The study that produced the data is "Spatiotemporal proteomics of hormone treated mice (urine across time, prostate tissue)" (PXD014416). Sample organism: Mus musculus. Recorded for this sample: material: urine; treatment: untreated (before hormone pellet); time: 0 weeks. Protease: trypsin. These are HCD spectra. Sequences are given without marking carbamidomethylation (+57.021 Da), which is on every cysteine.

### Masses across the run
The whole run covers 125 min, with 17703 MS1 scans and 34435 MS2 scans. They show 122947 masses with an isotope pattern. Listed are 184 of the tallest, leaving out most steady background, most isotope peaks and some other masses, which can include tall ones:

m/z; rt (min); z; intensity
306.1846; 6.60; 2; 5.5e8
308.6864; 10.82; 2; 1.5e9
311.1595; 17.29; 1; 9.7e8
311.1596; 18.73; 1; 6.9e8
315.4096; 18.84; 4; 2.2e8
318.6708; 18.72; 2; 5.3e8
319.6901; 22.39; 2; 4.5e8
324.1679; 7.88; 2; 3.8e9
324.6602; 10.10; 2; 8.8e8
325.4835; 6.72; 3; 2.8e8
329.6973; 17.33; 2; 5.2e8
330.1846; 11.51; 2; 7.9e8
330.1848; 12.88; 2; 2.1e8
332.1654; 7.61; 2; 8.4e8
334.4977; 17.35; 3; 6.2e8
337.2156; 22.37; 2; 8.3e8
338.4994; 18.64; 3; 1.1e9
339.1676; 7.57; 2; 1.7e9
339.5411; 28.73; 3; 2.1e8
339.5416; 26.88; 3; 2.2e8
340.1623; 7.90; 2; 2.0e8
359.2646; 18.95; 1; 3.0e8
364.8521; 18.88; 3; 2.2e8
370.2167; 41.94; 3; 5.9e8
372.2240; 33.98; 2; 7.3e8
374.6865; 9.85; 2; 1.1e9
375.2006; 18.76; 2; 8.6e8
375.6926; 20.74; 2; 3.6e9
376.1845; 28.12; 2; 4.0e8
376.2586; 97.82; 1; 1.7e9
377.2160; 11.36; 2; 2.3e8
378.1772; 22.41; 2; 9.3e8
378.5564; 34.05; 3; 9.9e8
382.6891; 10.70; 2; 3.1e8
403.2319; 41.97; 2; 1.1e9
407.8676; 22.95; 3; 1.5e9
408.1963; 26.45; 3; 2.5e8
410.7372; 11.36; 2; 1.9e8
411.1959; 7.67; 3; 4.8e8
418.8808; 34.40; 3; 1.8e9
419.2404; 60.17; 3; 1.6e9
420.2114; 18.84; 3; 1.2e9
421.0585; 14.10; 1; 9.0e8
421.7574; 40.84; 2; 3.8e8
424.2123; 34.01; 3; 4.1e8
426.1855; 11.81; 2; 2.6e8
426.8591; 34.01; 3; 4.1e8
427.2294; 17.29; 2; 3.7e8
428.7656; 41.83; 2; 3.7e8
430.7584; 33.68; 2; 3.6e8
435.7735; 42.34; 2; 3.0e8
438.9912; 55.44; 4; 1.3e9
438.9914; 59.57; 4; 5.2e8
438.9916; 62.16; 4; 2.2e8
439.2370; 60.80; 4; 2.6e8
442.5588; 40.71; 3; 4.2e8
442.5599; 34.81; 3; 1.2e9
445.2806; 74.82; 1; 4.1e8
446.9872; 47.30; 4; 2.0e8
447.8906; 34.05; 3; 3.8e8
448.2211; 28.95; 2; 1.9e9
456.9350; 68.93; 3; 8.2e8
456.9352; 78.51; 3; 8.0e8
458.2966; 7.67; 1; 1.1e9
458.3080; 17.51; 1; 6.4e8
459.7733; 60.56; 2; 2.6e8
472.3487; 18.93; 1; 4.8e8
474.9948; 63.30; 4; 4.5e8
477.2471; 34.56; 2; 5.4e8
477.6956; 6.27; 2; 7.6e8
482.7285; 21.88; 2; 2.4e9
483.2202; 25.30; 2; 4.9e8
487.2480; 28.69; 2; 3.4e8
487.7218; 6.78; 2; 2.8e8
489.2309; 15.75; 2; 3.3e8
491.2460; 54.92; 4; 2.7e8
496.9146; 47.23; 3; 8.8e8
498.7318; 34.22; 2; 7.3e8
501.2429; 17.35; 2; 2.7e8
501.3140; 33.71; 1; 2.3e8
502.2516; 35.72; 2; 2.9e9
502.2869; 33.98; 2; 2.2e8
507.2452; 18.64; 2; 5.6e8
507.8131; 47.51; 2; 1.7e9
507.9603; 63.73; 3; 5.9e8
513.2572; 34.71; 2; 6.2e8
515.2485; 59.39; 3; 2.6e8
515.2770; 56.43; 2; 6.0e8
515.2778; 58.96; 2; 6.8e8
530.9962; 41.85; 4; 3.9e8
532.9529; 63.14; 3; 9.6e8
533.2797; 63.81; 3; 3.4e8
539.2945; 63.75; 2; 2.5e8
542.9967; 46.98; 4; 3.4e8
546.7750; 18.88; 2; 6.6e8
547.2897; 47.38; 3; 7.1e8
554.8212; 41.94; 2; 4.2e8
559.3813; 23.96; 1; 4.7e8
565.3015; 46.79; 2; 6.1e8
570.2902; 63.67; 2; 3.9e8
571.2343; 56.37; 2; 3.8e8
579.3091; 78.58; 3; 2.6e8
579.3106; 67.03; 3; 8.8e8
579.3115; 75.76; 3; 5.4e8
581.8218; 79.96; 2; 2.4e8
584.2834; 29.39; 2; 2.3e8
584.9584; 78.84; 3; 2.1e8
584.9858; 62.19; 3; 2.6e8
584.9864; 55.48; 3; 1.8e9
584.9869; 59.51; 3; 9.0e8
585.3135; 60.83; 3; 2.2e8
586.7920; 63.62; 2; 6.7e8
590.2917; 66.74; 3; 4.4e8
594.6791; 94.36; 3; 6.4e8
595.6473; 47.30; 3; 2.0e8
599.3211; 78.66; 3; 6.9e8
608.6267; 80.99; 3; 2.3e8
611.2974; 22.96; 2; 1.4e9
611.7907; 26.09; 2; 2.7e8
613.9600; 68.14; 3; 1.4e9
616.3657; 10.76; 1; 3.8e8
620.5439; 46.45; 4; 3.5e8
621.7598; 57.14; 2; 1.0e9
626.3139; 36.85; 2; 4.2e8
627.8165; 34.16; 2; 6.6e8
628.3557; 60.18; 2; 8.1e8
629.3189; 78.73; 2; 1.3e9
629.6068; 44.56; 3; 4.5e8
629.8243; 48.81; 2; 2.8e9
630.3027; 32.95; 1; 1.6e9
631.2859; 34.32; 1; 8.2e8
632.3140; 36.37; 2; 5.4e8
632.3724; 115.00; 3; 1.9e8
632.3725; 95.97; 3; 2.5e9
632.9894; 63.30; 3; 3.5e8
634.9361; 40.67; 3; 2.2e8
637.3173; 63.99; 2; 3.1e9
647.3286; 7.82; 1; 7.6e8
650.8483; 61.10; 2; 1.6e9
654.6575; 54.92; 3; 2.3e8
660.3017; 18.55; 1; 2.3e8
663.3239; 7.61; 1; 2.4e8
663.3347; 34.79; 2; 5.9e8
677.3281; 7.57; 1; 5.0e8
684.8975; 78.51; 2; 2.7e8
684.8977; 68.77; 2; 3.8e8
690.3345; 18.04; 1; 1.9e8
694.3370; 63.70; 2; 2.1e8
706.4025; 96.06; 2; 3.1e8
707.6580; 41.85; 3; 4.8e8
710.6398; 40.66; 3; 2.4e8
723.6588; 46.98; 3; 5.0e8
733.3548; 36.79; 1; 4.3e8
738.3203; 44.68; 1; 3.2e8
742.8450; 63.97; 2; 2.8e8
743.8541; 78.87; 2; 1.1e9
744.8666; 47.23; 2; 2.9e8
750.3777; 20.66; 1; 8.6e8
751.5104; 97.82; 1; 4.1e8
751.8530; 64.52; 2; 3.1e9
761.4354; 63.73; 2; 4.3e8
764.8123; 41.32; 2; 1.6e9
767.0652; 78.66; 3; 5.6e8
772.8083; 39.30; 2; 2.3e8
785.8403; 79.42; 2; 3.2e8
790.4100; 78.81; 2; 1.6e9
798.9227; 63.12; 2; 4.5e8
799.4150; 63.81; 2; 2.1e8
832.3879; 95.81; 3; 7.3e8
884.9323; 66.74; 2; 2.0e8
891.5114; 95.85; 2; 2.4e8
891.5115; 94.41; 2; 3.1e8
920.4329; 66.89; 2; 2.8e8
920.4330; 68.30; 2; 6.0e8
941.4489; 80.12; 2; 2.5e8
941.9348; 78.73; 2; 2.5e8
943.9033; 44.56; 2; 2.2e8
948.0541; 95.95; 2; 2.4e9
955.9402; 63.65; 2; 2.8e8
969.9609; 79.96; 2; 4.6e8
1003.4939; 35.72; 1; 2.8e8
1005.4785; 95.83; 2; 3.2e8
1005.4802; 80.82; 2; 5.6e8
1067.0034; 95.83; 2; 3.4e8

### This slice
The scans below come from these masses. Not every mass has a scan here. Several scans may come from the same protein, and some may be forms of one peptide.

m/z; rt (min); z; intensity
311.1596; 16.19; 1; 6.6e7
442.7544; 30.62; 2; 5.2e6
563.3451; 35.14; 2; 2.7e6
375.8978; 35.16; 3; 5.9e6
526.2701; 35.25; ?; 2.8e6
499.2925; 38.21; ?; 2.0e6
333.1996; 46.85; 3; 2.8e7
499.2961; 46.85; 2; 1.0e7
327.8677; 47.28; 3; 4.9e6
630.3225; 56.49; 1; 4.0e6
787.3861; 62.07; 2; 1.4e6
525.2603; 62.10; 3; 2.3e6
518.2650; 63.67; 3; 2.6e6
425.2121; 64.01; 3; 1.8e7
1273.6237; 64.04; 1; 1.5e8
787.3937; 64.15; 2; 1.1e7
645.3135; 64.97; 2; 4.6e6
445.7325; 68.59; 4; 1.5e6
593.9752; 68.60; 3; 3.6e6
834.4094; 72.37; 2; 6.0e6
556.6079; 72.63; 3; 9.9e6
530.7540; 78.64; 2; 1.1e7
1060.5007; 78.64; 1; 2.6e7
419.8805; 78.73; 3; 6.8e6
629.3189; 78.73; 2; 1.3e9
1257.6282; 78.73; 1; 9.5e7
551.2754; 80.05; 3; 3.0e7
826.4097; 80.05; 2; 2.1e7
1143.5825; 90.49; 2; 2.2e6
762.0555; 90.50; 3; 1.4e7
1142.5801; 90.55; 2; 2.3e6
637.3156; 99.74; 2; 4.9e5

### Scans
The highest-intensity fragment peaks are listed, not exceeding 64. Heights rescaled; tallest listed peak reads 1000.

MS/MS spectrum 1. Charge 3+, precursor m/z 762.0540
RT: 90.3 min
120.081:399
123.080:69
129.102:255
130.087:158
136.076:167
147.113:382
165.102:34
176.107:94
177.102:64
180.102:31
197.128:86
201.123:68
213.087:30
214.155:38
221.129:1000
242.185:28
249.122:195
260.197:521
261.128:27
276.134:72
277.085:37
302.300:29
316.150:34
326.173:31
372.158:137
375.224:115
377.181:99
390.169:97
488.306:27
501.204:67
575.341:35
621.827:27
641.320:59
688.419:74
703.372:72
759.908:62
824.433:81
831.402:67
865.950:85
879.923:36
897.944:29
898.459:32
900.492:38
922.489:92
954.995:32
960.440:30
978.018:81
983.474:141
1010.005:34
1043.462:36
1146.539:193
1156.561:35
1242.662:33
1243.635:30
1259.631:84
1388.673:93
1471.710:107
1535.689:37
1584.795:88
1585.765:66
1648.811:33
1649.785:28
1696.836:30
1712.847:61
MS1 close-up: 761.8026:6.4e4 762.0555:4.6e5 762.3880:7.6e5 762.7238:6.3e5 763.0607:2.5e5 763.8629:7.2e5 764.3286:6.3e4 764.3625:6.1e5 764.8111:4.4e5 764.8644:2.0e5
Possible peptides:
- TFQLM[+15.9949]ELYGREPDLSLDIK - very strong
Protein: Major urinary protein 3 (Mup3, P04939)
Fragment matches:
imm(F)	120.081
y1-H2O	129.102
y1-NH3	130.087
imm(Y)	136.076
y1	147.113
internal LS	201.123
internal PD	213.087
a2	221.129
y2-H2O	242.185
b2	249.122
y2	260.197
internal LM[+15.9949]	261.128
internal FQ	276.134
internal M[+15.9949]E	277.085
internal DLS	316.150
internal LM[+15.9949]E-H2O	372.158
y3	375.224
b3	377.181
internal LM[+15.9949]E	390.169
y4	488.306
y5	575.341
y11²⁺	621.827
y6	688.419
y12²⁺	703.372
y13²⁺	759.908
y14²⁺	824.433
y15-CH4SO²⁺	865.950
y15²⁺	897.944
y8	900.492
y17-NH3²⁺	1010.005
y11	1242.662

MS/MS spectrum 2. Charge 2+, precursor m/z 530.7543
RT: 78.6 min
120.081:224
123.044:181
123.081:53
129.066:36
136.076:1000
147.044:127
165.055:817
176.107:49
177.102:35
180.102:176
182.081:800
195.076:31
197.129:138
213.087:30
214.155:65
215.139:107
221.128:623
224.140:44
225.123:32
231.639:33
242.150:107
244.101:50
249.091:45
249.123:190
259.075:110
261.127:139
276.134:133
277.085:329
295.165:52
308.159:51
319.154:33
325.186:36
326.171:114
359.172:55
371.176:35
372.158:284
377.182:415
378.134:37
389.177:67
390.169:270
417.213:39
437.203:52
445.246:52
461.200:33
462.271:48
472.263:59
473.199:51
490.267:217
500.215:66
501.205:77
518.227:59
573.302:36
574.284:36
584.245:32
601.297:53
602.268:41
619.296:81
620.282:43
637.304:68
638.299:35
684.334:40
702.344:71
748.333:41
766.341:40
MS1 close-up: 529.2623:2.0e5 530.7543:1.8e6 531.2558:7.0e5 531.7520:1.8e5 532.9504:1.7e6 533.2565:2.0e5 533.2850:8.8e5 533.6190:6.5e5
Possible peptides:
- TFQLM[+15.9949]ELY - very strong
Protein: Major urinary protein 3 (Mup3, P04939) (or a close relative)
Fragment matches:
imm(F)	120.081
imm(Y)	136.076
y1	182.081
internal QL-CO	214.155
a2	221.128
internal QL	242.150
internal M[+15.9949]E-CO	249.091
b2	249.123
internal M[+15.9949]E-H2O	259.075
internal LM[+15.9949]	261.127
internal FQ	276.134
internal M[+15.9949]E	277.085
y2	295.165
b3-H2O	359.172
internal LM[+15.9949]E-H2O	372.158
b3	377.182
internal LM[+15.9949]E	390.169
a4	462.271
b4	490.267
internal QLM[+15.9949]E	518.227
b5-CH4SO	573.302
b5-H2O	619.296
b5-NH3	620.282
b5	637.304
y5	684.334
b6-CH4SO	702.344
b6-H2O	748.333
b6	766.341

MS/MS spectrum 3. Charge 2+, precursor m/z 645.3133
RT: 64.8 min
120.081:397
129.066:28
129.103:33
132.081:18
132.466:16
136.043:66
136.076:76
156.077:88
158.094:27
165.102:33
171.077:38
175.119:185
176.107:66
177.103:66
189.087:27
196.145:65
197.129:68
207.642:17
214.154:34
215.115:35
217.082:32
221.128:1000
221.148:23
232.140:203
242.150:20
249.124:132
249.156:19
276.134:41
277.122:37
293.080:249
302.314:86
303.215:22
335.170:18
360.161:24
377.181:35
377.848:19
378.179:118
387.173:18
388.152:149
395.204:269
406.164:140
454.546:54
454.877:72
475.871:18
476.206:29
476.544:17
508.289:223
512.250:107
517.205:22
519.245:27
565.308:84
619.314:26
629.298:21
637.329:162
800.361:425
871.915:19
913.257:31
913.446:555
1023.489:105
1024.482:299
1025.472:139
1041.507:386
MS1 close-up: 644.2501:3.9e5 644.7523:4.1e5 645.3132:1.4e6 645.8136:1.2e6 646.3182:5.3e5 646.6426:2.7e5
Relative to scan 2, the neutral mass is about 229.12 Da heavier. Recurring here: that scan's b2 and b3. Shifted by that mass: that scan's y5 to 913.446 (y7 here).
Possible peptides:
- TFQLM[+31.9898]ELYGR - strong
Protein: Major urinary protein 3 (Mup3, P04939) (or a close relative)
Fragment matches:
imm(F)	120.081
imm(Y)	136.076
y1-NH3	158.094
y1	175.119
internal QL-CO	214.154
y2-NH3	215.115
a2	221.128
y2	232.140
internal QL	242.150
b2	249.124
internal FQ	276.134
internal LM[+31.9898]	277.122
internal M[+31.9898]E	293.080
b3	377.181
y3-NH3	378.179
internal LM[+31.9898]E-H2O	388.152
y3	395.204
internal LM[+31.9898]E	406.164
y4	508.289
y8-H2O²⁺	512.250
internal LM[+31.9898]EL	519.245
y5-H2O	619.314
y5	637.329
y6	800.361
y7	913.446
y8-H2O	1023.489
y8-NH3	1024.482
y8	1041.507

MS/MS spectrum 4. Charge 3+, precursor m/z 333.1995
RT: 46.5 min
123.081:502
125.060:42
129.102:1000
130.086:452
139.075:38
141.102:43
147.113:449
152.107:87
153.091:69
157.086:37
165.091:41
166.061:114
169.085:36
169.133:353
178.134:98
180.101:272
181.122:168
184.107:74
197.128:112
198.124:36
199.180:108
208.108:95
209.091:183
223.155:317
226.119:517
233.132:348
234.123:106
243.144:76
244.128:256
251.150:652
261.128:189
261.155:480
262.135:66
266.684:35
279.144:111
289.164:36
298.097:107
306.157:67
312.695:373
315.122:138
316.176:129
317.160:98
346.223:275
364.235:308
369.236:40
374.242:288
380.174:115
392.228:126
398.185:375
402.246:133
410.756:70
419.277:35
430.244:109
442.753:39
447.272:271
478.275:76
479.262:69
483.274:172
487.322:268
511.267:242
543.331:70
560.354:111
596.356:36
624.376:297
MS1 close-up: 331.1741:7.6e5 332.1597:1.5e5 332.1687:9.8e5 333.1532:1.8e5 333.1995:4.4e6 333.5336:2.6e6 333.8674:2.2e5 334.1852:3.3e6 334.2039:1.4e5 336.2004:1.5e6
Possible peptides:
- IM[+15.9949]IHLINK - very strong
Protein: Major urinary protein 3 (Mup3, P04939) (or a close relative)
Fragment matches:
y1-H2O	129.102
y1-NH3	130.086
y1	147.113
b2-CH4SO	197.128
a2	233.132
y2-H2O	243.144
y2-NH3	244.128
b2	261.128
y2	261.155
y5²⁺	312.695
internal IHL	364.235
y6²⁺	369.236
y3	374.242
internal M[+15.9949]IH	398.185
y7-CH4SO²⁺	410.756
y7²⁺	442.753
b4-CH4SO	447.272
internal HLIN	478.275
a4	483.274
y4	487.322
b4	511.267
b5-CH4SO	560.354
y5	624.376

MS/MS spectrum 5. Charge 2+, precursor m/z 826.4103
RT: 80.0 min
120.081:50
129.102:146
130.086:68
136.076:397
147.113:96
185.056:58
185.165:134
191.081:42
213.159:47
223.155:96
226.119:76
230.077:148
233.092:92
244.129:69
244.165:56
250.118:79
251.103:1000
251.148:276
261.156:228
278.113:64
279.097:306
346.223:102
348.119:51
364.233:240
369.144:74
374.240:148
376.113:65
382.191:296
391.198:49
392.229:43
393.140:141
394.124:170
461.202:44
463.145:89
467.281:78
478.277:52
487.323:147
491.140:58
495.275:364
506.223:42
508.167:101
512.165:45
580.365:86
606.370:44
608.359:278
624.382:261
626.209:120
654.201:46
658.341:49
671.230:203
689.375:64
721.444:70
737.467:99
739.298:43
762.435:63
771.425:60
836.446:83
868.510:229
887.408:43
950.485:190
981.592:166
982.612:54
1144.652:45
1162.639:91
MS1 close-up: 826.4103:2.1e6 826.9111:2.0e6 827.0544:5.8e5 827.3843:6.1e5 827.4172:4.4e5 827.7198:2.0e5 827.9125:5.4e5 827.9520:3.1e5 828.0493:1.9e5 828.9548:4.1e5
Relative to scan 4, this peptide measures about 654.23 Da heavier. The peaks in common include that scan's y1, y2, y3, y4 and y5.
Possible peptides:
- DYDNYIMIHLINK - very strong
Protein: Major urinary protein 3 (Mup3, P04939) (or a close relative)
Fragment matches:
y1-H2O	129.102
y1-NH3	130.086
imm(Y)	136.076
y1	147.113
internal IH-CO	223.155
internal DN	230.077
y2-NH3	244.129
internal NY-CO	250.118
a2	251.103
internal IH	251.148
y2	261.156
internal NY	278.113
b2	279.097
internal IHL	364.233
y3	374.240
b3-H2O	376.113
internal MIH	382.191
internal NYI	391.198
internal YDN	393.140
b3	394.124
internal HLIN	478.277
y4	487.323
b4-NH3	491.140
internal IMIH	495.275
internal DNYI	506.223
b4	508.167
y5	624.382
b5-NH3	654.201
b5	671.230
y6	737.467
y7	868.510
y8	981.592
y9	1144.652

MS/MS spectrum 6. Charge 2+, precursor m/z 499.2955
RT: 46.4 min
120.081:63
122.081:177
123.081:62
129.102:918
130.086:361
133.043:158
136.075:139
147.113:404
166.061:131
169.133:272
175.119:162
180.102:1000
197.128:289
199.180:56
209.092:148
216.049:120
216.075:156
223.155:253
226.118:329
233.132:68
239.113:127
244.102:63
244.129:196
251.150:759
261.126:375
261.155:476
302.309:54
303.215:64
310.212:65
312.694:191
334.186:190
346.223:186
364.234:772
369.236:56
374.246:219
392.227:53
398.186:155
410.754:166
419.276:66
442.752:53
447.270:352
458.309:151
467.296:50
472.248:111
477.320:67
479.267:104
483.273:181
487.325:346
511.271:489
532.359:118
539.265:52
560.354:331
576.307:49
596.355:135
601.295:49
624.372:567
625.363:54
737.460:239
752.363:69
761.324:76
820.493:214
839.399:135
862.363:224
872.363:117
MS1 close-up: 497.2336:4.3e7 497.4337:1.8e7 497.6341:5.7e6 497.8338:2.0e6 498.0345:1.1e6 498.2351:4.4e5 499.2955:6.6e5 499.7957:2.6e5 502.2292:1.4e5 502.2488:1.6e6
Same neutral mass as scan 4, in a different charge state and at about the same time. Shared peaks include scan 4's y1, y2, y3, y4, y5, y5²⁺, y6²⁺ and y7²⁺.
Possible peptides:
- IM[+15.9949]IHLINK - very strong
Protein: Major urinary protein 3 (Mup3, P04939) (or a close relative)
Fragment matches:
y1-H2O	129.102
y1-NH3	130.086
y1	147.113
b2-CH4SO	197.128
a2	233.132
y2-NH3	244.129
b2	261.126
y2	261.155
b3-CH4SO	310.212
y5²⁺	312.694
internal IHL	364.234
y6²⁺	369.236
y3	374.246
internal M[+15.9949]IH	398.186
y7-CH4SO²⁺	410.754
y7²⁺	442.752
b4-CH4SO	447.270
p-CH4SO²⁺	467.296
internal IHLI	477.320
a4	483.273
y4	487.325
b4	511.271
b5-CH4SO	560.354
y5	624.372
y6	737.460

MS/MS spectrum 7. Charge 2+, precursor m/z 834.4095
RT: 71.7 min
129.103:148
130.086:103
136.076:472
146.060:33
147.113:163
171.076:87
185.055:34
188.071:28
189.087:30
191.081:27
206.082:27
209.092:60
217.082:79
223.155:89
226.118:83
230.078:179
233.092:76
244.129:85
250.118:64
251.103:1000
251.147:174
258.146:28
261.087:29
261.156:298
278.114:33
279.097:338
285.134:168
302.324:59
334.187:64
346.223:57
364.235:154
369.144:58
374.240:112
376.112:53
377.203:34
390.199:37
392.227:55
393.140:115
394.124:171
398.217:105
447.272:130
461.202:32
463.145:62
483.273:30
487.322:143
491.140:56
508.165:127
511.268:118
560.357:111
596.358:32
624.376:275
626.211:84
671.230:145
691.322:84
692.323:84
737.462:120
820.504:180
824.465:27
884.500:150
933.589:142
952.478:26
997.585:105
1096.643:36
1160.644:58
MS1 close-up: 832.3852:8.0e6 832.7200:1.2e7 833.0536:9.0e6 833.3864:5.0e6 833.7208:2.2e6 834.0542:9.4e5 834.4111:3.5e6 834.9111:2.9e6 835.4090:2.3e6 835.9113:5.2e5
Compared with scan 5, the neutral mass is about 16.00 Da heavier. Shared peaks include that scan's b4, b5, y1, y2, y3, y4, y5 and y6. Shifted by that mass: scan 5's y7 to 884.500, y8 to 997.585, y9 to 1160.644.
Possible peptides:
- DYDNYIM[+15.9949]IHLINK - very strong
Protein: Major urinary protein 3 (Mup3, P04939) (or a close relative)
Fragment matches:
y1-H2O	129.103
y1-NH3	130.086
imm(Y)	136.076
y1	147.113
internal DN	230.078
y2-NH3	244.129
internal NY-CO	250.118
a2	251.103
b2-H2O	261.087
y2	261.156
internal NY	278.114
b2	279.097
internal IHL	364.235
y3	374.240
b3-H2O	376.112
internal YDN	393.140
b3	394.124
y4	487.322
b4-NH3	491.140
b4	508.165
internal IM[+15.9949]IH	511.268
y5	624.376
b5	671.230
y6	737.462
y7-CH4SO	820.504
y7	884.500
y8-CH4SO	933.589
y8	997.585
y9-CH4SO	1096.643
y9	1160.644

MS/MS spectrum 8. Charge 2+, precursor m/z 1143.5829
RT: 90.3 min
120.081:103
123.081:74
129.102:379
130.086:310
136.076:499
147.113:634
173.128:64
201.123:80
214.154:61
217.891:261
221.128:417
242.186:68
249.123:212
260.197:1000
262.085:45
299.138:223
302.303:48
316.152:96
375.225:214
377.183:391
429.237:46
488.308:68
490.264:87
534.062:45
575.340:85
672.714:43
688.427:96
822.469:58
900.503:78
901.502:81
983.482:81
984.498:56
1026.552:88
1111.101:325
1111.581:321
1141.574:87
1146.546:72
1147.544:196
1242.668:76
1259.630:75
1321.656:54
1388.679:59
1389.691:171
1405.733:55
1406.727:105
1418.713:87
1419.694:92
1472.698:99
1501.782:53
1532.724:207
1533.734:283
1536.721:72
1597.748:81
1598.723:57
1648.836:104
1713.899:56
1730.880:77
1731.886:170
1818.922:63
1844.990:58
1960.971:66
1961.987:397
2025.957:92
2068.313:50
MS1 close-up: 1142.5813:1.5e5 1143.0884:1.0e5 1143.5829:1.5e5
Possible peptides:
- TFQLM[+15.9949]ELYGREPDLSLDIK selected as M+2 - very strong
Protein: Major urinary protein 3 (Mup3, P04939)
Fragment matches:
imm(F)	120.081
y1-H2O	129.102
y1-NH3	130.086
imm(Y)	136.076
y1	147.113
internal LS-CO	173.128
internal LS	201.123
a2	221.128
y2-H2O	242.186
b2	249.123
y2	260.197
internal DLS	316.152
y3	375.225
b3	377.183
internal DLSL	429.237
y4	488.308
b4	490.264
y5	575.340
y6	688.427
y8	900.503
y8 13C	901.502
y11	1242.668
y12	1405.733
y12 13C	1406.727
y13-NH3	1501.782
b17-CH4SO	1960.971
b17-CH4SO 13C	1961.987

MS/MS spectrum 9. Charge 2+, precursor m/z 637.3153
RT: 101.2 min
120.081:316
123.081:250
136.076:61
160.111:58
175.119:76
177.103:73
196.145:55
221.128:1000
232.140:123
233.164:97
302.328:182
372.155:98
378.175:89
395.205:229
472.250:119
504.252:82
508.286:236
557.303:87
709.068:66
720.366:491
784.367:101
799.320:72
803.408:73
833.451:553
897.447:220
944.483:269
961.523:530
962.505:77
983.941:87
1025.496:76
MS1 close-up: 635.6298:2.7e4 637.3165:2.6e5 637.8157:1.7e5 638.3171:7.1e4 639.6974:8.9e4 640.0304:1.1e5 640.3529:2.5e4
Relative to scan 2, the neutral mass is about 213.12 Da heavier. Moved by the same mass: scan 2's y1 to 395.205 (y3 here), y2 to 508.286 (y4 here), y5 to 897.447 (y7 here).
Possible peptides:
- TFQLM[+15.9949]ELYGR - very strong
Protein: Major urinary protein 3 (Mup3, P04939) (or a close relative)
Fragment matches:
imm(F)	120.081
imm(Y)	136.076
y1	175.119
a2	221.128
y2	232.140
y3-NH3	378.175
y3	395.205
b4-H2O	472.250
y8-H2O²⁺	504.252
y4	508.286
y6-CH4SO	720.366
y6	784.367
y7-CH4SO	833.451
y7	897.447
y8	1025.496

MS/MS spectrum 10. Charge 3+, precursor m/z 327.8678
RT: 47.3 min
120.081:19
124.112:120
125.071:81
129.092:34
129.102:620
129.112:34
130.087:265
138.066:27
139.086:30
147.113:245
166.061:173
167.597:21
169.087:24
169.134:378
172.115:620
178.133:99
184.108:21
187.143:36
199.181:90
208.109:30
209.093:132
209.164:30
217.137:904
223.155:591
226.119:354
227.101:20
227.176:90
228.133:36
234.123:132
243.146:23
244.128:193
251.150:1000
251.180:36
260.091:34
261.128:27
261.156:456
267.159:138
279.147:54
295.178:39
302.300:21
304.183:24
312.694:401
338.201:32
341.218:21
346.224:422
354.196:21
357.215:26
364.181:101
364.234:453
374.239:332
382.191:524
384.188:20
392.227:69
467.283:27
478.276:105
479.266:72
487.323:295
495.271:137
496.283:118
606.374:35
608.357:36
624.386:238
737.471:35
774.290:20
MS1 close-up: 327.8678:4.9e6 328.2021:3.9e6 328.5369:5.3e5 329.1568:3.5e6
Compared with scan 6, the neutral mass is about 15.99 Da lighter. Recurring here: that scan's y1, y2, y3, y4, y5, y5²⁺ and y6. Moved by the same mass: scan 6's b4 to 495.271.
Possible peptides:
- IMIHLINK - very strong
Protein: Major urinary protein 3 (Mup3, P04939) (or a close relative)
Fragment matches:
y1-H2O	129.102
y1-NH3	130.087
y1	147.113
a2	217.137
y2-H2O	243.146
y2-NH3	244.128
y2	261.156
y5-NH3²⁺	304.183
y5²⁺	312.694
internal LIN	341.218
y3-NH3	357.215
internal IHL	364.234
y3	374.239
internal MIH	382.191
a4	467.283
internal HLIN	478.276
y4	487.323
b4	495.271
b5	608.357
y5	624.386
y6	737.471

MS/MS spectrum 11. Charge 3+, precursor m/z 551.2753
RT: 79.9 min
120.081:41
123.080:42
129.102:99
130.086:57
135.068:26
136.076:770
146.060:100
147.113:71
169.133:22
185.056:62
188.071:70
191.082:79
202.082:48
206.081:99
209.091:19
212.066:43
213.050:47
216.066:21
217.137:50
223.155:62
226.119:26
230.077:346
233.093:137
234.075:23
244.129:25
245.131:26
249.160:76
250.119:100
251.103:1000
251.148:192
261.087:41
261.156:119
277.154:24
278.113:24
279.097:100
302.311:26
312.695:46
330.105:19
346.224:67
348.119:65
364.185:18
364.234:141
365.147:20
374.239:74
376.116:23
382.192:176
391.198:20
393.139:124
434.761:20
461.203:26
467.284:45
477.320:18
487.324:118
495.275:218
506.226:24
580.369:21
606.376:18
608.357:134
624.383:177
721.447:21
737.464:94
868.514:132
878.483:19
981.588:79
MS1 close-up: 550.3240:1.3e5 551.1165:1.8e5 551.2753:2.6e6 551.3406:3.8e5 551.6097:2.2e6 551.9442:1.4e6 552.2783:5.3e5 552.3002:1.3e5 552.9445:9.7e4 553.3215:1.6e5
The same neutral mass as scan 5, at another charge and at about the same time. Recurring here: that scan's y1, y2, y3, y4, y5, y6, y7 and y8.
Possible peptides:
- DYDNYIMIHLINK - very strong
Protein: Major urinary protein 3 (Mup3, P04939) (or a close relative)
Fragment matches:
y1-H2O	129.102
y1-NH3	130.086
imm(Y)	136.076
y1	147.113
internal DN-CO	202.082
internal IM-CO	217.137
internal DN	230.077
y2-NH3	244.129
internal IM	245.131
internal YI-CO	249.160
internal NY-CO	250.119
a2	251.103
b2-H2O	261.087
y2	261.156
internal YI	277.154
internal NY	278.113
b2	279.097
y5²⁺	312.695
internal IHL	364.234
y3	374.239
b3-H2O	376.116
internal MIH	382.192
internal NYI	391.198
internal YDN	393.139
y7²⁺	434.761
internal IHLI	477.320
y4	487.324
internal IMIH	495.275
internal DNYI	506.226
y5	624.383
y6	737.464
y7	868.514
y8	981.588

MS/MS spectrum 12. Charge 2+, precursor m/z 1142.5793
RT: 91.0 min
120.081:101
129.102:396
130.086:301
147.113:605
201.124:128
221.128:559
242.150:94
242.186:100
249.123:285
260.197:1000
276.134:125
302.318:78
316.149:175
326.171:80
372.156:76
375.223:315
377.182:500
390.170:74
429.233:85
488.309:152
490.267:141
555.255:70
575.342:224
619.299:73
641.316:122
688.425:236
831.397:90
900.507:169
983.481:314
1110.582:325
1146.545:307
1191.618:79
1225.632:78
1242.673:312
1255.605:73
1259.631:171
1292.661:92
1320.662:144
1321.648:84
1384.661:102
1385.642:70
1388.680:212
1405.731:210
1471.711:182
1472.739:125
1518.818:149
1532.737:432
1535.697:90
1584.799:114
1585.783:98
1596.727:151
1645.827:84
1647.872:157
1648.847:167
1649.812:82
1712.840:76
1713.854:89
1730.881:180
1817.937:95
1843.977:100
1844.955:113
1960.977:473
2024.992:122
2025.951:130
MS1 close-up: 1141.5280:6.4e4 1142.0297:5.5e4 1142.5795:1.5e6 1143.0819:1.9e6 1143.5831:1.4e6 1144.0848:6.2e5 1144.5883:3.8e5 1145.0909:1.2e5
Same neutral mass as scan 1, at another charge. Shared peaks include scan 1's y1, y2, y3, y4, y5, y6, y8 and y11.
Possible peptides:
- TFQLM[+15.9949]ELYGREPDLSLDIK - very strong
Protein: Major urinary protein 3 (Mup3, P04939)
Fragment matches:
imm(F)	120.081
y1-H2O	129.102
y1-NH3	130.086
y1	147.113
internal LS	201.124
a2	221.128
internal QL	242.150
y2-H2O	242.186
b2	249.123
y2	260.197
internal FQ	276.134
internal DLS	316.149
internal PDL	326.171
y3	375.223
b3	377.182
internal LM[+15.9949]E	390.170
internal DLSL	429.233
y4	488.309
b4	490.267
y5	575.342
b5-H2O	619.299
internal PDLSLD	641.316
y6	688.425
y8	900.507
p-CH4SO²⁺	1110.582
b10-CH4SO	1191.618
y11-NH3	1225.632
y11	1242.673
b10	1255.605
b11-CH4SO	1320.662
b11	1384.661
y12	1405.731
y13	1518.818
b13-CH4SO	1532.737
b13	1596.727
b14-CH4SO	1645.827
y14	1647.872
y16-CH4SO	1843.977
b17-CH4SO	1960.977
b17	2024.992

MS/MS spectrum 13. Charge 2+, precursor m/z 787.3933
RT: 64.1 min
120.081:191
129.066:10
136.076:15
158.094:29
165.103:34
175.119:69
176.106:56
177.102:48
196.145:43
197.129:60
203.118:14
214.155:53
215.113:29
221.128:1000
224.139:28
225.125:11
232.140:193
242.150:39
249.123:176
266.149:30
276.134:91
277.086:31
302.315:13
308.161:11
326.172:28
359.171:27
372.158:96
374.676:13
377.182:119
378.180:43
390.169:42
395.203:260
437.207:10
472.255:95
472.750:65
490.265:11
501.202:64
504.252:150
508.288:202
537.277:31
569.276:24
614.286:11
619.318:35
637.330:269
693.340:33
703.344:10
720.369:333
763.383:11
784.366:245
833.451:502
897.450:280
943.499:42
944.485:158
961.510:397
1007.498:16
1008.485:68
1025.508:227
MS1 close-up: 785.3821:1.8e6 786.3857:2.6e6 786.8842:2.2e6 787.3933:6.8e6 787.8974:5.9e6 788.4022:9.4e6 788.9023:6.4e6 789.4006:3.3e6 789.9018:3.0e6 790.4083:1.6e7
Against scan 9, this peptide measures about 300.16 Da heavier. Shared peaks include scan 9's y1, y2, y3, y4, y6, y7 and y8.
Possible peptides:
- DGKTFQLM[+15.9949]ELYGR - strong
Protein: Major urinary protein 3 (Mup3, P04939) (or a close relative)
Fragment matches:
imm(F)	120.081
imm(Y)	136.076
y1-NH3	158.094
y1	175.119
y2-NH3	215.113
y2	232.140
internal TFQ-H2O	359.171
internal LM[+15.9949]E-H2O	372.158
internal TFQ	377.182
y3-NH3	378.180
internal LM[+15.9949]E	390.169
y3	395.203
internal TFQL	490.265
y8-H2O²⁺	504.252
y4	508.288
y5-H2O	619.318
y5	637.330
y6-CH4SO	720.369
y6	784.366
y7-CH4SO	833.451
y7	897.450
y8-CH4SO	961.510
y8-H2O	1007.498
y8-NH3	1008.485
y8	1025.508

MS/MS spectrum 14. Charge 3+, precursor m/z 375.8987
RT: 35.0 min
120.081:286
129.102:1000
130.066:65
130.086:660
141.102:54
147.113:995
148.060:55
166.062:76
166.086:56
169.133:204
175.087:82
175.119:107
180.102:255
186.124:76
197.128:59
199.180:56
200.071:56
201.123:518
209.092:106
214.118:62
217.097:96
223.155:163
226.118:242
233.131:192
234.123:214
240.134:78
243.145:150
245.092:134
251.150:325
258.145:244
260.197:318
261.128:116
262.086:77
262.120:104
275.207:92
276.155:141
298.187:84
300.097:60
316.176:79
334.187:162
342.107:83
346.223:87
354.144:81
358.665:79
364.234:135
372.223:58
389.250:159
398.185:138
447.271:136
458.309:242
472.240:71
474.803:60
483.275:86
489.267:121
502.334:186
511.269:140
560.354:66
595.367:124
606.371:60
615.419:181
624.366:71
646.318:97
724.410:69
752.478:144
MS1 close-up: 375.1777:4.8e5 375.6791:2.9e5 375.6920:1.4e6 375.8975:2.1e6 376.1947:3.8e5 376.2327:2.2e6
Against scan 4, the neutral mass is about 128.10 Da heavier. Recurring here: scan 4's b2, b4 and y1. Shifted by that mass: scan 4's y2 to 389.250 (y3 here), y3 to 502.334 (y4 here), y4 to 615.419 (y5 here), y5 to 752.478 (y6 here).
Possible peptides:
- IM[+15.9949]IHLINKK - very strong
Protein: Major urinary protein 3 (Mup3, P04939) (or a close relative)
Fragment matches:
y1-H2O	129.102
y1-NH3	130.086
y1	147.113
b2-CH4SO	197.128
a2	233.131
b2	261.128
y2	275.207
internal IHL	364.234
y3-NH3	372.223
y3	389.250
internal M[+15.9949]IH	398.185
b4-CH4SO	447.271
a4	483.275
y4	502.334
b4	511.269
b5-CH4SO	560.354
y5	615.419
y6	752.478

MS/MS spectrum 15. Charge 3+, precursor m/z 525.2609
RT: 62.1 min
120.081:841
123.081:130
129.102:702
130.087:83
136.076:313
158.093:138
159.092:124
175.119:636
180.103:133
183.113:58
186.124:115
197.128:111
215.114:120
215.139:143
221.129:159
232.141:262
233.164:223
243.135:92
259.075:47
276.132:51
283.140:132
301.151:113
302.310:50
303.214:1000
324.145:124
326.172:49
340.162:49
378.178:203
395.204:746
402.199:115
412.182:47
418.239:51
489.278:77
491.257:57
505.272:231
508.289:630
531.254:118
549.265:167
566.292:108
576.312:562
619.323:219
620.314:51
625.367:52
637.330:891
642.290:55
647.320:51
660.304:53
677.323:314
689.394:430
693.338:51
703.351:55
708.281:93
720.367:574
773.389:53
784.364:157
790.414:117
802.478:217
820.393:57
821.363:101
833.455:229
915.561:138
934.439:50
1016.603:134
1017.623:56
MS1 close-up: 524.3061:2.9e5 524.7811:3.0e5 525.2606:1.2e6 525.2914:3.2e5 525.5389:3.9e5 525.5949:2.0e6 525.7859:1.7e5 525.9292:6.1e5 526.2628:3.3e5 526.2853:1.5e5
Same neutral mass as scan 13, in a different charge state, but 2 min earlier. Shared peaks include scan 13's y1, y2, y3, y4, y5 and y6.
Possible peptides:
- DGKTFQLM[+15.9949]ELYGR - very strong
Protein: Major urinary protein 3 (Mup3, P04939) (or a close relative)
Fragment matches:
imm(F)	120.081
imm(Y)	136.076
y1-NH3	158.093
y1	175.119
internal GK	186.124
y2-NH3	215.114
internal EL-CO	215.139
y2	232.141
internal EL	243.135
internal FQ	276.132
b3-H2O	283.140
b3	301.151
y3-NH3	378.178
y3	395.204
b4	402.199
y4-NH3	491.257
y4	508.289
b5-H2O	531.254
b5	549.265
y5-H2O	619.323
y5	637.330
b6-NH3	660.304
b6	677.323
y6-CH4SO	720.367
b7-NH3	773.389
y6	784.364
b7	790.414
y7-CH4SO	833.455

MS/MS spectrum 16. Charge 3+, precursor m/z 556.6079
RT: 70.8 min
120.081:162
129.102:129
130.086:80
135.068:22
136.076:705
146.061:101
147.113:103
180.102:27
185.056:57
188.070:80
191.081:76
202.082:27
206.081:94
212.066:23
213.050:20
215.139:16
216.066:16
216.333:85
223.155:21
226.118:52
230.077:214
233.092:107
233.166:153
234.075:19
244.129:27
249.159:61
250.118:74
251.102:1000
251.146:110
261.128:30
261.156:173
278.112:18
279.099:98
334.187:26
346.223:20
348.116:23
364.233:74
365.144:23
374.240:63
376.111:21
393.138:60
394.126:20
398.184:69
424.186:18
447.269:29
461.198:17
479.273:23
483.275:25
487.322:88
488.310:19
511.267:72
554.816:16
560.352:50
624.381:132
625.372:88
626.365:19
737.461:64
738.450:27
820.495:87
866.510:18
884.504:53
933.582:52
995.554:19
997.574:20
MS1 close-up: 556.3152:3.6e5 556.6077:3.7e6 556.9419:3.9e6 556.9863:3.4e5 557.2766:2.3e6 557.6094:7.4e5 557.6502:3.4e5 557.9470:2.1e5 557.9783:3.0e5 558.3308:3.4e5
The same neutral mass as scan 7, in a different charge state. The peaks in common include scan 7's y1, y2, y3, y4, y5, y6, y7 and y8.
Possible peptides:
- DYDNYIM[+15.9949]IHLINK - very strong
Protein: Major urinary protein 3 (Mup3, P04939) (or a close relative)
Fragment matches:
y1-H2O	129.102
y1-NH3	130.086
imm(Y)	136.076
y1	147.113
internal DN-CO	202.082
internal DN	230.077
y2-NH3	244.129
internal NY-CO	250.118
a2	251.102
internal IM[+15.9949]	261.128
y2	261.156
internal NY	278.112
b2	279.099
internal IHL	364.233
y3	374.240
b3-H2O	376.111
internal YDN	393.138
b3	394.126
internal M[+15.9949]IH	398.184
y4	487.322
internal IM[+15.9949]IH	511.267
y5	624.381
y6	737.461
y7	884.504
y8-CH4SO	933.582
y8	997.574

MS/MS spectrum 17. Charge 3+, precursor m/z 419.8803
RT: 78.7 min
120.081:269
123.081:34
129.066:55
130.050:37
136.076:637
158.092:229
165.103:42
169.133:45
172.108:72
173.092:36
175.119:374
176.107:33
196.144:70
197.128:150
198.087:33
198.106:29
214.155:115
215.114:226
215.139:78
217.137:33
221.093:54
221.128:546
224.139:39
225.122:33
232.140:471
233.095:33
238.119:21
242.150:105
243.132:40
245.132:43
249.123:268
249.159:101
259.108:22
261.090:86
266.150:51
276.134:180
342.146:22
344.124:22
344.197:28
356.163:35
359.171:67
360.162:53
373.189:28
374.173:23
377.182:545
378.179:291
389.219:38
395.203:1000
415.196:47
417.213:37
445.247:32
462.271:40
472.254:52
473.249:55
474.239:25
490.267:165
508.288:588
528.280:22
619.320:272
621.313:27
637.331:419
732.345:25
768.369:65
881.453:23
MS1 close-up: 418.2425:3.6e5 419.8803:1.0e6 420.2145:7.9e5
Relative to scan 9, this peptide measures about 16.00 Da lighter. Recurring here: scan 9's y1, y2, y3 and y4. Moved by the same mass: scan 9's y6 to 768.369, y7 to 881.453.
Possible peptides:
- TFQLMELYGR - very strong
Protein: Major urinary protein 3 (Mup3, P04939) (or a close relative)
Fragment matches:
imm(F)	120.081
imm(Y)	136.076
y1-NH3	158.092
y1	175.119
y3²⁺	198.106
internal QL-CO	214.155
y2-NH3	215.114
internal EL-CO	215.139
internal LM-CO	217.137
internal YG	221.093
a2	221.128
internal EL-H2O	225.122
y2	232.140
internal ME-CO	233.095
internal QL	242.150
internal EL	243.132
internal LM	245.132
b2	249.123
internal ME	261.090
internal FQ	276.134
internal LME-H2O	356.163
b3-H2O	359.171
internal QLM	373.189
internal LME	374.173
b3	377.182
y3-NH3	378.179
internal FQL	389.219
y3	395.203
a4	462.271
b4-H2O	472.254
b4	490.267
y4	508.288
y5-H2O	619.320
y5	637.331
b6-H2O	732.345
y6	768.369
y7	881.453

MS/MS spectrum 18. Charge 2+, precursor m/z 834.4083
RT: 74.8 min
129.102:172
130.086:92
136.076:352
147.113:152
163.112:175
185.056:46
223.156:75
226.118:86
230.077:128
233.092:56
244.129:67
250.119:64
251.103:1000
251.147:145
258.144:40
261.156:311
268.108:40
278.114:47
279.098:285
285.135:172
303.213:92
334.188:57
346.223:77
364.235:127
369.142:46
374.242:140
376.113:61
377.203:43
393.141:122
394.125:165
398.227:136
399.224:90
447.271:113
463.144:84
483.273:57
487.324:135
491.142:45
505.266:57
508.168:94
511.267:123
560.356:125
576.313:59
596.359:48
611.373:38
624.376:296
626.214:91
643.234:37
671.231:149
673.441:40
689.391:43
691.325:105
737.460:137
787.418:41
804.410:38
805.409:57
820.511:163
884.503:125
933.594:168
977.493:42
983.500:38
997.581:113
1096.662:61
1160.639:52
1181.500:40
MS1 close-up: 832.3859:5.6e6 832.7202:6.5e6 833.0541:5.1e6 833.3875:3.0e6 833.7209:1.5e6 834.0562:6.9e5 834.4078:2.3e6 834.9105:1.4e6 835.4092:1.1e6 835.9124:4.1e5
The same neutral mass as scan 16, in a different charge state, but 4 min later. Shared peaks include scan 16's y1, y2, y3, y4, y5, y6, y7 and y8.
Possible peptides:
- DYDNYIM[+15.9949]IHLINK - very strong
Protein: Major urinary protein 3 (Mup3, P04939) (or a close relative)
Fragment matches:
y1-H2O	129.102
y1-NH3	130.086
imm(Y)	136.076
y1	147.113
internal DN	230.077
y2-NH3	244.129
internal NY-CO	250.119
a2	251.103
y2	261.156
internal NY	278.114
b2	279.098
internal IHL	364.235
y3	374.242
b3-H2O	376.113
internal YDN	393.141
b3	394.125
y4	487.324
b4-NH3	491.142
b4	508.168
internal IM[+15.9949]IH	511.267
y5	624.376
a5	643.234
b5	671.231
y6	737.460
y7	884.503
y8-CH4SO	933.594
y8	997.581
y9	1160.639
b9	1181.500

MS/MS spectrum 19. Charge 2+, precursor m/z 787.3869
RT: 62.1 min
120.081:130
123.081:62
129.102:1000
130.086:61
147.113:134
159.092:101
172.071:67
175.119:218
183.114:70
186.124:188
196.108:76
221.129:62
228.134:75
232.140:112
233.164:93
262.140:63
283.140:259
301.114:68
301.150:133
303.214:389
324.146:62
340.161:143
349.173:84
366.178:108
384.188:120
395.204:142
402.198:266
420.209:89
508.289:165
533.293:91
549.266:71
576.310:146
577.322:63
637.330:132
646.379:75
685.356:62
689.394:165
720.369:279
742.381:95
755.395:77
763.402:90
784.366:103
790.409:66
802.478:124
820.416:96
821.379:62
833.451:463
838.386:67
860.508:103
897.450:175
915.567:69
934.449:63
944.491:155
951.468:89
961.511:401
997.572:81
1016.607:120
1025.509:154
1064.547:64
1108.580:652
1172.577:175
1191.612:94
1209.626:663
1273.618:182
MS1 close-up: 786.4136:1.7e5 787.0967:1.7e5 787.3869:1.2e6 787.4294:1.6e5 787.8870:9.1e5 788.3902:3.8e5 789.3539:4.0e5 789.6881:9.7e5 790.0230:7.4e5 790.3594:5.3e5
Same neutral mass as scan 15, at another charge and at about the same time. Shared peaks include scan 15's b5, b7, y1, y2, y3, y4, y5 and y6.
Possible peptides:
- DGKTFQLM[+15.9949]ELYGR - very strong
Protein: Major urinary protein 3 (Mup3, P04939) (or a close relative)
Fragment matches:
imm(F)	120.081
y1	175.119
y2	232.140
b3-H2O	283.140
b3	301.150
b4-H2O	384.188
y3	395.204
b4	402.198
y4	508.289
b5	549.266
y5	637.330
y6-CH4SO	720.369
y6	784.366
b7	790.409
y7-CH4SO	833.451
y7	897.450
y8-CH4SO	961.511
y8	1025.509
y9-CH4SO	1108.580
y9	1172.577
y10-CH4SO	1209.626
y10	1273.618

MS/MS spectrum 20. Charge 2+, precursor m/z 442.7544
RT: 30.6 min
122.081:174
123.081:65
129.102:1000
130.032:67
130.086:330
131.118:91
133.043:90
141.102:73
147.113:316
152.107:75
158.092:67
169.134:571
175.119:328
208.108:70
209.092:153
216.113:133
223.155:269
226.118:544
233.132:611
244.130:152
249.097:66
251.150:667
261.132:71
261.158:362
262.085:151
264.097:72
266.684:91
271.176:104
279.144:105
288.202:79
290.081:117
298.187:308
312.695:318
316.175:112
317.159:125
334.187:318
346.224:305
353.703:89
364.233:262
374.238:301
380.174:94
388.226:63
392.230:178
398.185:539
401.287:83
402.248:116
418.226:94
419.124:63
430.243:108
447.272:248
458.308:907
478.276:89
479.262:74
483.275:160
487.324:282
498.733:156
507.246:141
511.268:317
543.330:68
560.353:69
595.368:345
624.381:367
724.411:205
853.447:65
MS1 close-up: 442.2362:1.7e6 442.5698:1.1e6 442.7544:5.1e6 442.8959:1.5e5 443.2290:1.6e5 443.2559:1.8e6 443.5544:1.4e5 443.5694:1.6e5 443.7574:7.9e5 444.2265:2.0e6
Relative to scan 6, the neutral mass is about 113.08 Da lighter. The peaks in common include that scan's y1, y2, y3, y4, y5 and y5²⁺. Shifted by that mass: that scan's b4 to 398.185 (b3 here).
Possible peptides:
- M[+15.9949]IHLINK - very strong
Protein: Major urinary protein 3 (Mup3, P04939) (or a close relative)
Fragment matches:
y1-H2O	129.102
y1-NH3	130.086
y1	147.113
a2	233.132
y2-NH3	244.130
y2	261.158
y5²⁺	312.695
b3-CH4SO	334.187
internal IHL	364.233
y3	374.238
b3-H2O	380.174
b3	398.185
b4-CH4SO	447.272
internal HLIN	478.276
a4	483.275
y4	487.324
b4	511.268
b5-CH4SO	560.353
y5	624.381

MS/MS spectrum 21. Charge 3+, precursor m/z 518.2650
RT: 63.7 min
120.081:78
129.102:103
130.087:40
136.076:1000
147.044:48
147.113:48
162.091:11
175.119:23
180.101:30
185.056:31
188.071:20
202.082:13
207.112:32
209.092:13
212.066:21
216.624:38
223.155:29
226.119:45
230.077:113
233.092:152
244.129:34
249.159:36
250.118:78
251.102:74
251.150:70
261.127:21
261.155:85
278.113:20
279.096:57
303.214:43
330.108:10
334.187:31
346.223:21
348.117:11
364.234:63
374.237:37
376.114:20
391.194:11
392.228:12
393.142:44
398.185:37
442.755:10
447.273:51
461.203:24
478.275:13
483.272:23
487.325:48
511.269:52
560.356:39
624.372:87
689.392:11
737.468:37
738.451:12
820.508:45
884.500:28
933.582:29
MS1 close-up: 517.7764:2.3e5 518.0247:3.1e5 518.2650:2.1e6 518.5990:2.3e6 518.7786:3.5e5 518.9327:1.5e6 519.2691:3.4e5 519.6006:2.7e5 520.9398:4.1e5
Compared with scan 16, the neutral mass is about 115.03 Da lighter. Shared peaks include scan 16's y1, y2, y3, y4, y5, y6 and y7. Moved by the same mass: scan 16's b3 to 279.096 (b2 here).
Possible peptides:
- YDNYIM[+15.9949]IHLINK - very strong
Protein: Major urinary protein 3 (Mup3, P04939) (or a close relative)
Fragment matches:
y1-H2O	129.102
y1-NH3	130.087
imm(Y)	136.076
y1	147.113
internal DN-CO	202.082
internal IH-CO	223.155
internal DN	230.077
y2-NH3	244.129
internal NY-CO	250.118
a2	251.102
internal IH	251.150
internal IM[+15.9949]	261.127
y2	261.155
internal NY	278.113
b2	279.096
internal IHL	364.234
y3	374.237
b3-NH3	376.114
b3	393.142
internal M[+15.9949]IH	398.185
y7²⁺	442.755
internal HLIN	478.275
y4	487.325
internal IM[+15.9949]IH	511.269
y5	624.372
y6	737.468
y7-CH4SO	820.508
y7	884.500
y8-CH4SO	933.582

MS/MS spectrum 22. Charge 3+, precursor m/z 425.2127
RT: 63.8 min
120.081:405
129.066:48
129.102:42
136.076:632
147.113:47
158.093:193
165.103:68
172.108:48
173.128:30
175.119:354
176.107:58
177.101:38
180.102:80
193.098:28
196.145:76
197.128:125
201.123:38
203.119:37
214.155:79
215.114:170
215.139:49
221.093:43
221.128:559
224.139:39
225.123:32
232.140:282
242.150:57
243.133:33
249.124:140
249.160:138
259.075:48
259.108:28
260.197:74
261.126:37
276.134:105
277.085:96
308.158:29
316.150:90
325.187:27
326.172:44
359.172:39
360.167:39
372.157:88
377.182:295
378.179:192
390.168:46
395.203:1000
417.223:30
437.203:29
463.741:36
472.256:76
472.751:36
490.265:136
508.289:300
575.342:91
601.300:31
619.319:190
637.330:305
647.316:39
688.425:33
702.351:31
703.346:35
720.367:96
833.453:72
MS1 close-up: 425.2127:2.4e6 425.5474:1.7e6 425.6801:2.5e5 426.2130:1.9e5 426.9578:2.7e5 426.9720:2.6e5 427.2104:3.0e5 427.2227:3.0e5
Same neutral mass as scan 9, in a different charge state, but 37 min earlier. The peaks in common include that scan's y1, y2, y3 and y4.
Possible peptides:
- TFQLM[+15.9949]ELYGR - very strong
Protein: Major urinary protein 3 (Mup3, P04939) (or a close relative)
Fragment matches:
imm(F)	120.081
imm(Y)	136.076
y1-NH3	158.093
y1	175.119
internal YG-CO	193.098
internal QL-CO	214.155
y2-NH3	215.114
internal EL-CO	215.139
internal YG	221.093
a2	221.128
internal EL-H2O	225.123
y2	232.140
internal QL	242.150
internal EL	243.133
b2	249.124
internal M[+15.9949]E-H2O	259.075
internal LM[+15.9949]	261.126
internal FQ	276.134
internal M[+15.9949]E	277.085
b3-H2O	359.172
internal LM[+15.9949]E-H2O	372.157
b3	377.182
y3-NH3	378.179
internal LM[+15.9949]E	390.168
y3	395.203
b4-H2O	472.256
b4	490.265
y4	508.289
y5-H2O	619.319
y5	637.330
y6-CH4SO	720.367
y7-CH4SO	833.453

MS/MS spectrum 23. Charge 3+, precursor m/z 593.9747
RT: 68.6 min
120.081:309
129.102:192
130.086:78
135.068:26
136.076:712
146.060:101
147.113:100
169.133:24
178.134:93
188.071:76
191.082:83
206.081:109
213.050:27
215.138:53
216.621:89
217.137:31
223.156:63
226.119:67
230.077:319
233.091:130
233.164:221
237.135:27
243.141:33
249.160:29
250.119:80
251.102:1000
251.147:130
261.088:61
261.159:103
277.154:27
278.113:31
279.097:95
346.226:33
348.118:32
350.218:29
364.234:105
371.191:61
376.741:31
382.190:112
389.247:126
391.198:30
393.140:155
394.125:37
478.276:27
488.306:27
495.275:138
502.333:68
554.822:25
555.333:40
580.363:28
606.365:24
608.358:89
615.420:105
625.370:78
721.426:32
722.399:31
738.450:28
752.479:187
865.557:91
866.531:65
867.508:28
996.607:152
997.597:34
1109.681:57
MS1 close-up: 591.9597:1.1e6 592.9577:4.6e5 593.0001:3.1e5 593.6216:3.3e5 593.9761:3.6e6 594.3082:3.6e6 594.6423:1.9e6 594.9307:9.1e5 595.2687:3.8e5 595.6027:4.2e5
Compared with scan 5, the neutral mass is about 128.10 Da heavier. Shared peaks include that scan's b2, b3 and y1. Shifted by that mass: that scan's y2 to 389.247 (y3 here), y3 to 502.333 (y4 here), y4 to 615.420 (y5 here), y5 to 752.479 (y6 here), y6 to 865.557 (y7 here).
Possible peptides:
- DYDNYIMIHLINKK - very strong
Protein: Major urinary protein 3 (Mup3, P04939) (or a close relative)
Fragment matches:
y1-H2O	129.102
y1-NH3	130.086
imm(Y)	136.076
y1	147.113
internal DN	230.077
internal YI-CO	249.160
internal NY-CO	250.119
a2	251.102
b2-H2O	261.088
internal YI	277.154
internal NY	278.113
b2	279.097
internal IHL	364.234
y6²⁺	376.741
internal MIH	382.190
y3	389.247
internal NYI	391.198
internal YDN	393.140
b3	394.125
internal HLIN	478.276
internal IMIH	495.275
y4	502.333
y5	615.420
y6	752.479
y7	865.557
y8	996.607
y9	1109.681

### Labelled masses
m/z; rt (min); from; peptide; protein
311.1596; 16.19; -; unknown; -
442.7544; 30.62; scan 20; M[+15.9949]IHLINK; Mup3 (or a close relative)
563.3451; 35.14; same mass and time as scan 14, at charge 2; IM[+15.9949]IHLINKK; Mup3 (or a close relative)
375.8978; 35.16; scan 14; IM[+15.9949]IHLINKK; Mup3 (or a close relative)
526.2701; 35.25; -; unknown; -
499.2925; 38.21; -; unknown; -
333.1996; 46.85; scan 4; IM[+15.9949]IHLINK; Mup3 (or a close relative)
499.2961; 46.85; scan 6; IM[+15.9949]IHLINK; Mup3 (or a close relative)
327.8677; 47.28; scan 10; IMIHLINK; Mup3 (or a close relative)
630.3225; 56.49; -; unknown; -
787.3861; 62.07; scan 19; DGKTFQLM[+15.9949]ELYGR; Mup3 (or a close relative)
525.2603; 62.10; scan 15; DGKTFQLM[+15.9949]ELYGR; Mup3 (or a close relative)
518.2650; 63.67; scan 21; YDNYIM[+15.9949]IHLINK; Mup3 (or a close relative)
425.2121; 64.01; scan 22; TFQLM[+15.9949]ELYGR; Mup3 (or a close relative)
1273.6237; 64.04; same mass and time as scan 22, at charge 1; TFQLM[+15.9949]ELYGR; Mup3 (or a close relative)
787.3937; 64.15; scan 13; DGKTFQLM[+15.9949]ELYGR; Mup3 (or a close relative)
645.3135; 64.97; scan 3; TFQLM[+31.9898]ELYGR; Mup3 (or a close relative)
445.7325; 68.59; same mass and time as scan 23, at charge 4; DYDNYIMIHLINKK; Mup3 (or a close relative)
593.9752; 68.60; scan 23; DYDNYIMIHLINKK; Mup3 (or a close relative)
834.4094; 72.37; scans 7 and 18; DYDNYIM[+15.9949]IHLINK; Mup3 (or a close relative)
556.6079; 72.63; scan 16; DYDNYIM[+15.9949]IHLINK; Mup3 (or a close relative)
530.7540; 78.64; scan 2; TFQLM[+15.9949]ELY; Mup3 (or a close relative)
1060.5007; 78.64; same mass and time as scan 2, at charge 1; TFQLM[+15.9949]ELY; Mup3 (or a close relative)
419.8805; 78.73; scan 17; TFQLMELYGR; Mup3 (or a close relative)
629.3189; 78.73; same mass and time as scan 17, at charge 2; TFQLMELYGR; Mup3 (or a close relative)
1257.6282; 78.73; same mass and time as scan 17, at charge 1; TFQLMELYGR; Mup3 (or a close relative)
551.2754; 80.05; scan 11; DYDNYIMIHLINK; Mup3 (or a close relative)
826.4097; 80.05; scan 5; DYDNYIMIHLINK; Mup3 (or a close relative)
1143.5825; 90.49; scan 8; TFQLM[+15.9949]ELYGREPDLSLDIK selected as M+2; Mup3
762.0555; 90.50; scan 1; TFQLM[+15.9949]ELYGREPDLSLDIK; Mup3
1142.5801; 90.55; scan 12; TFQLM[+15.9949]ELYGREPDLSLDIK; Mup3
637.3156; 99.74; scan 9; TFQLM[+15.9949]ELYGR; Mup3 (or a close relative)

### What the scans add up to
- Scans 1, 2, 3, 4, 5, 6, 7, 8, 9, 10, 11, 12, 13, 14, 15, 16, 17, 18, 19, 20, 21, 22 and 23: 10 peptides of Major urinary protein 3 (Mup3, P04939). These scans cover residues 118-153 of its 184 residues. 9 of the peptides could also come from a close relative.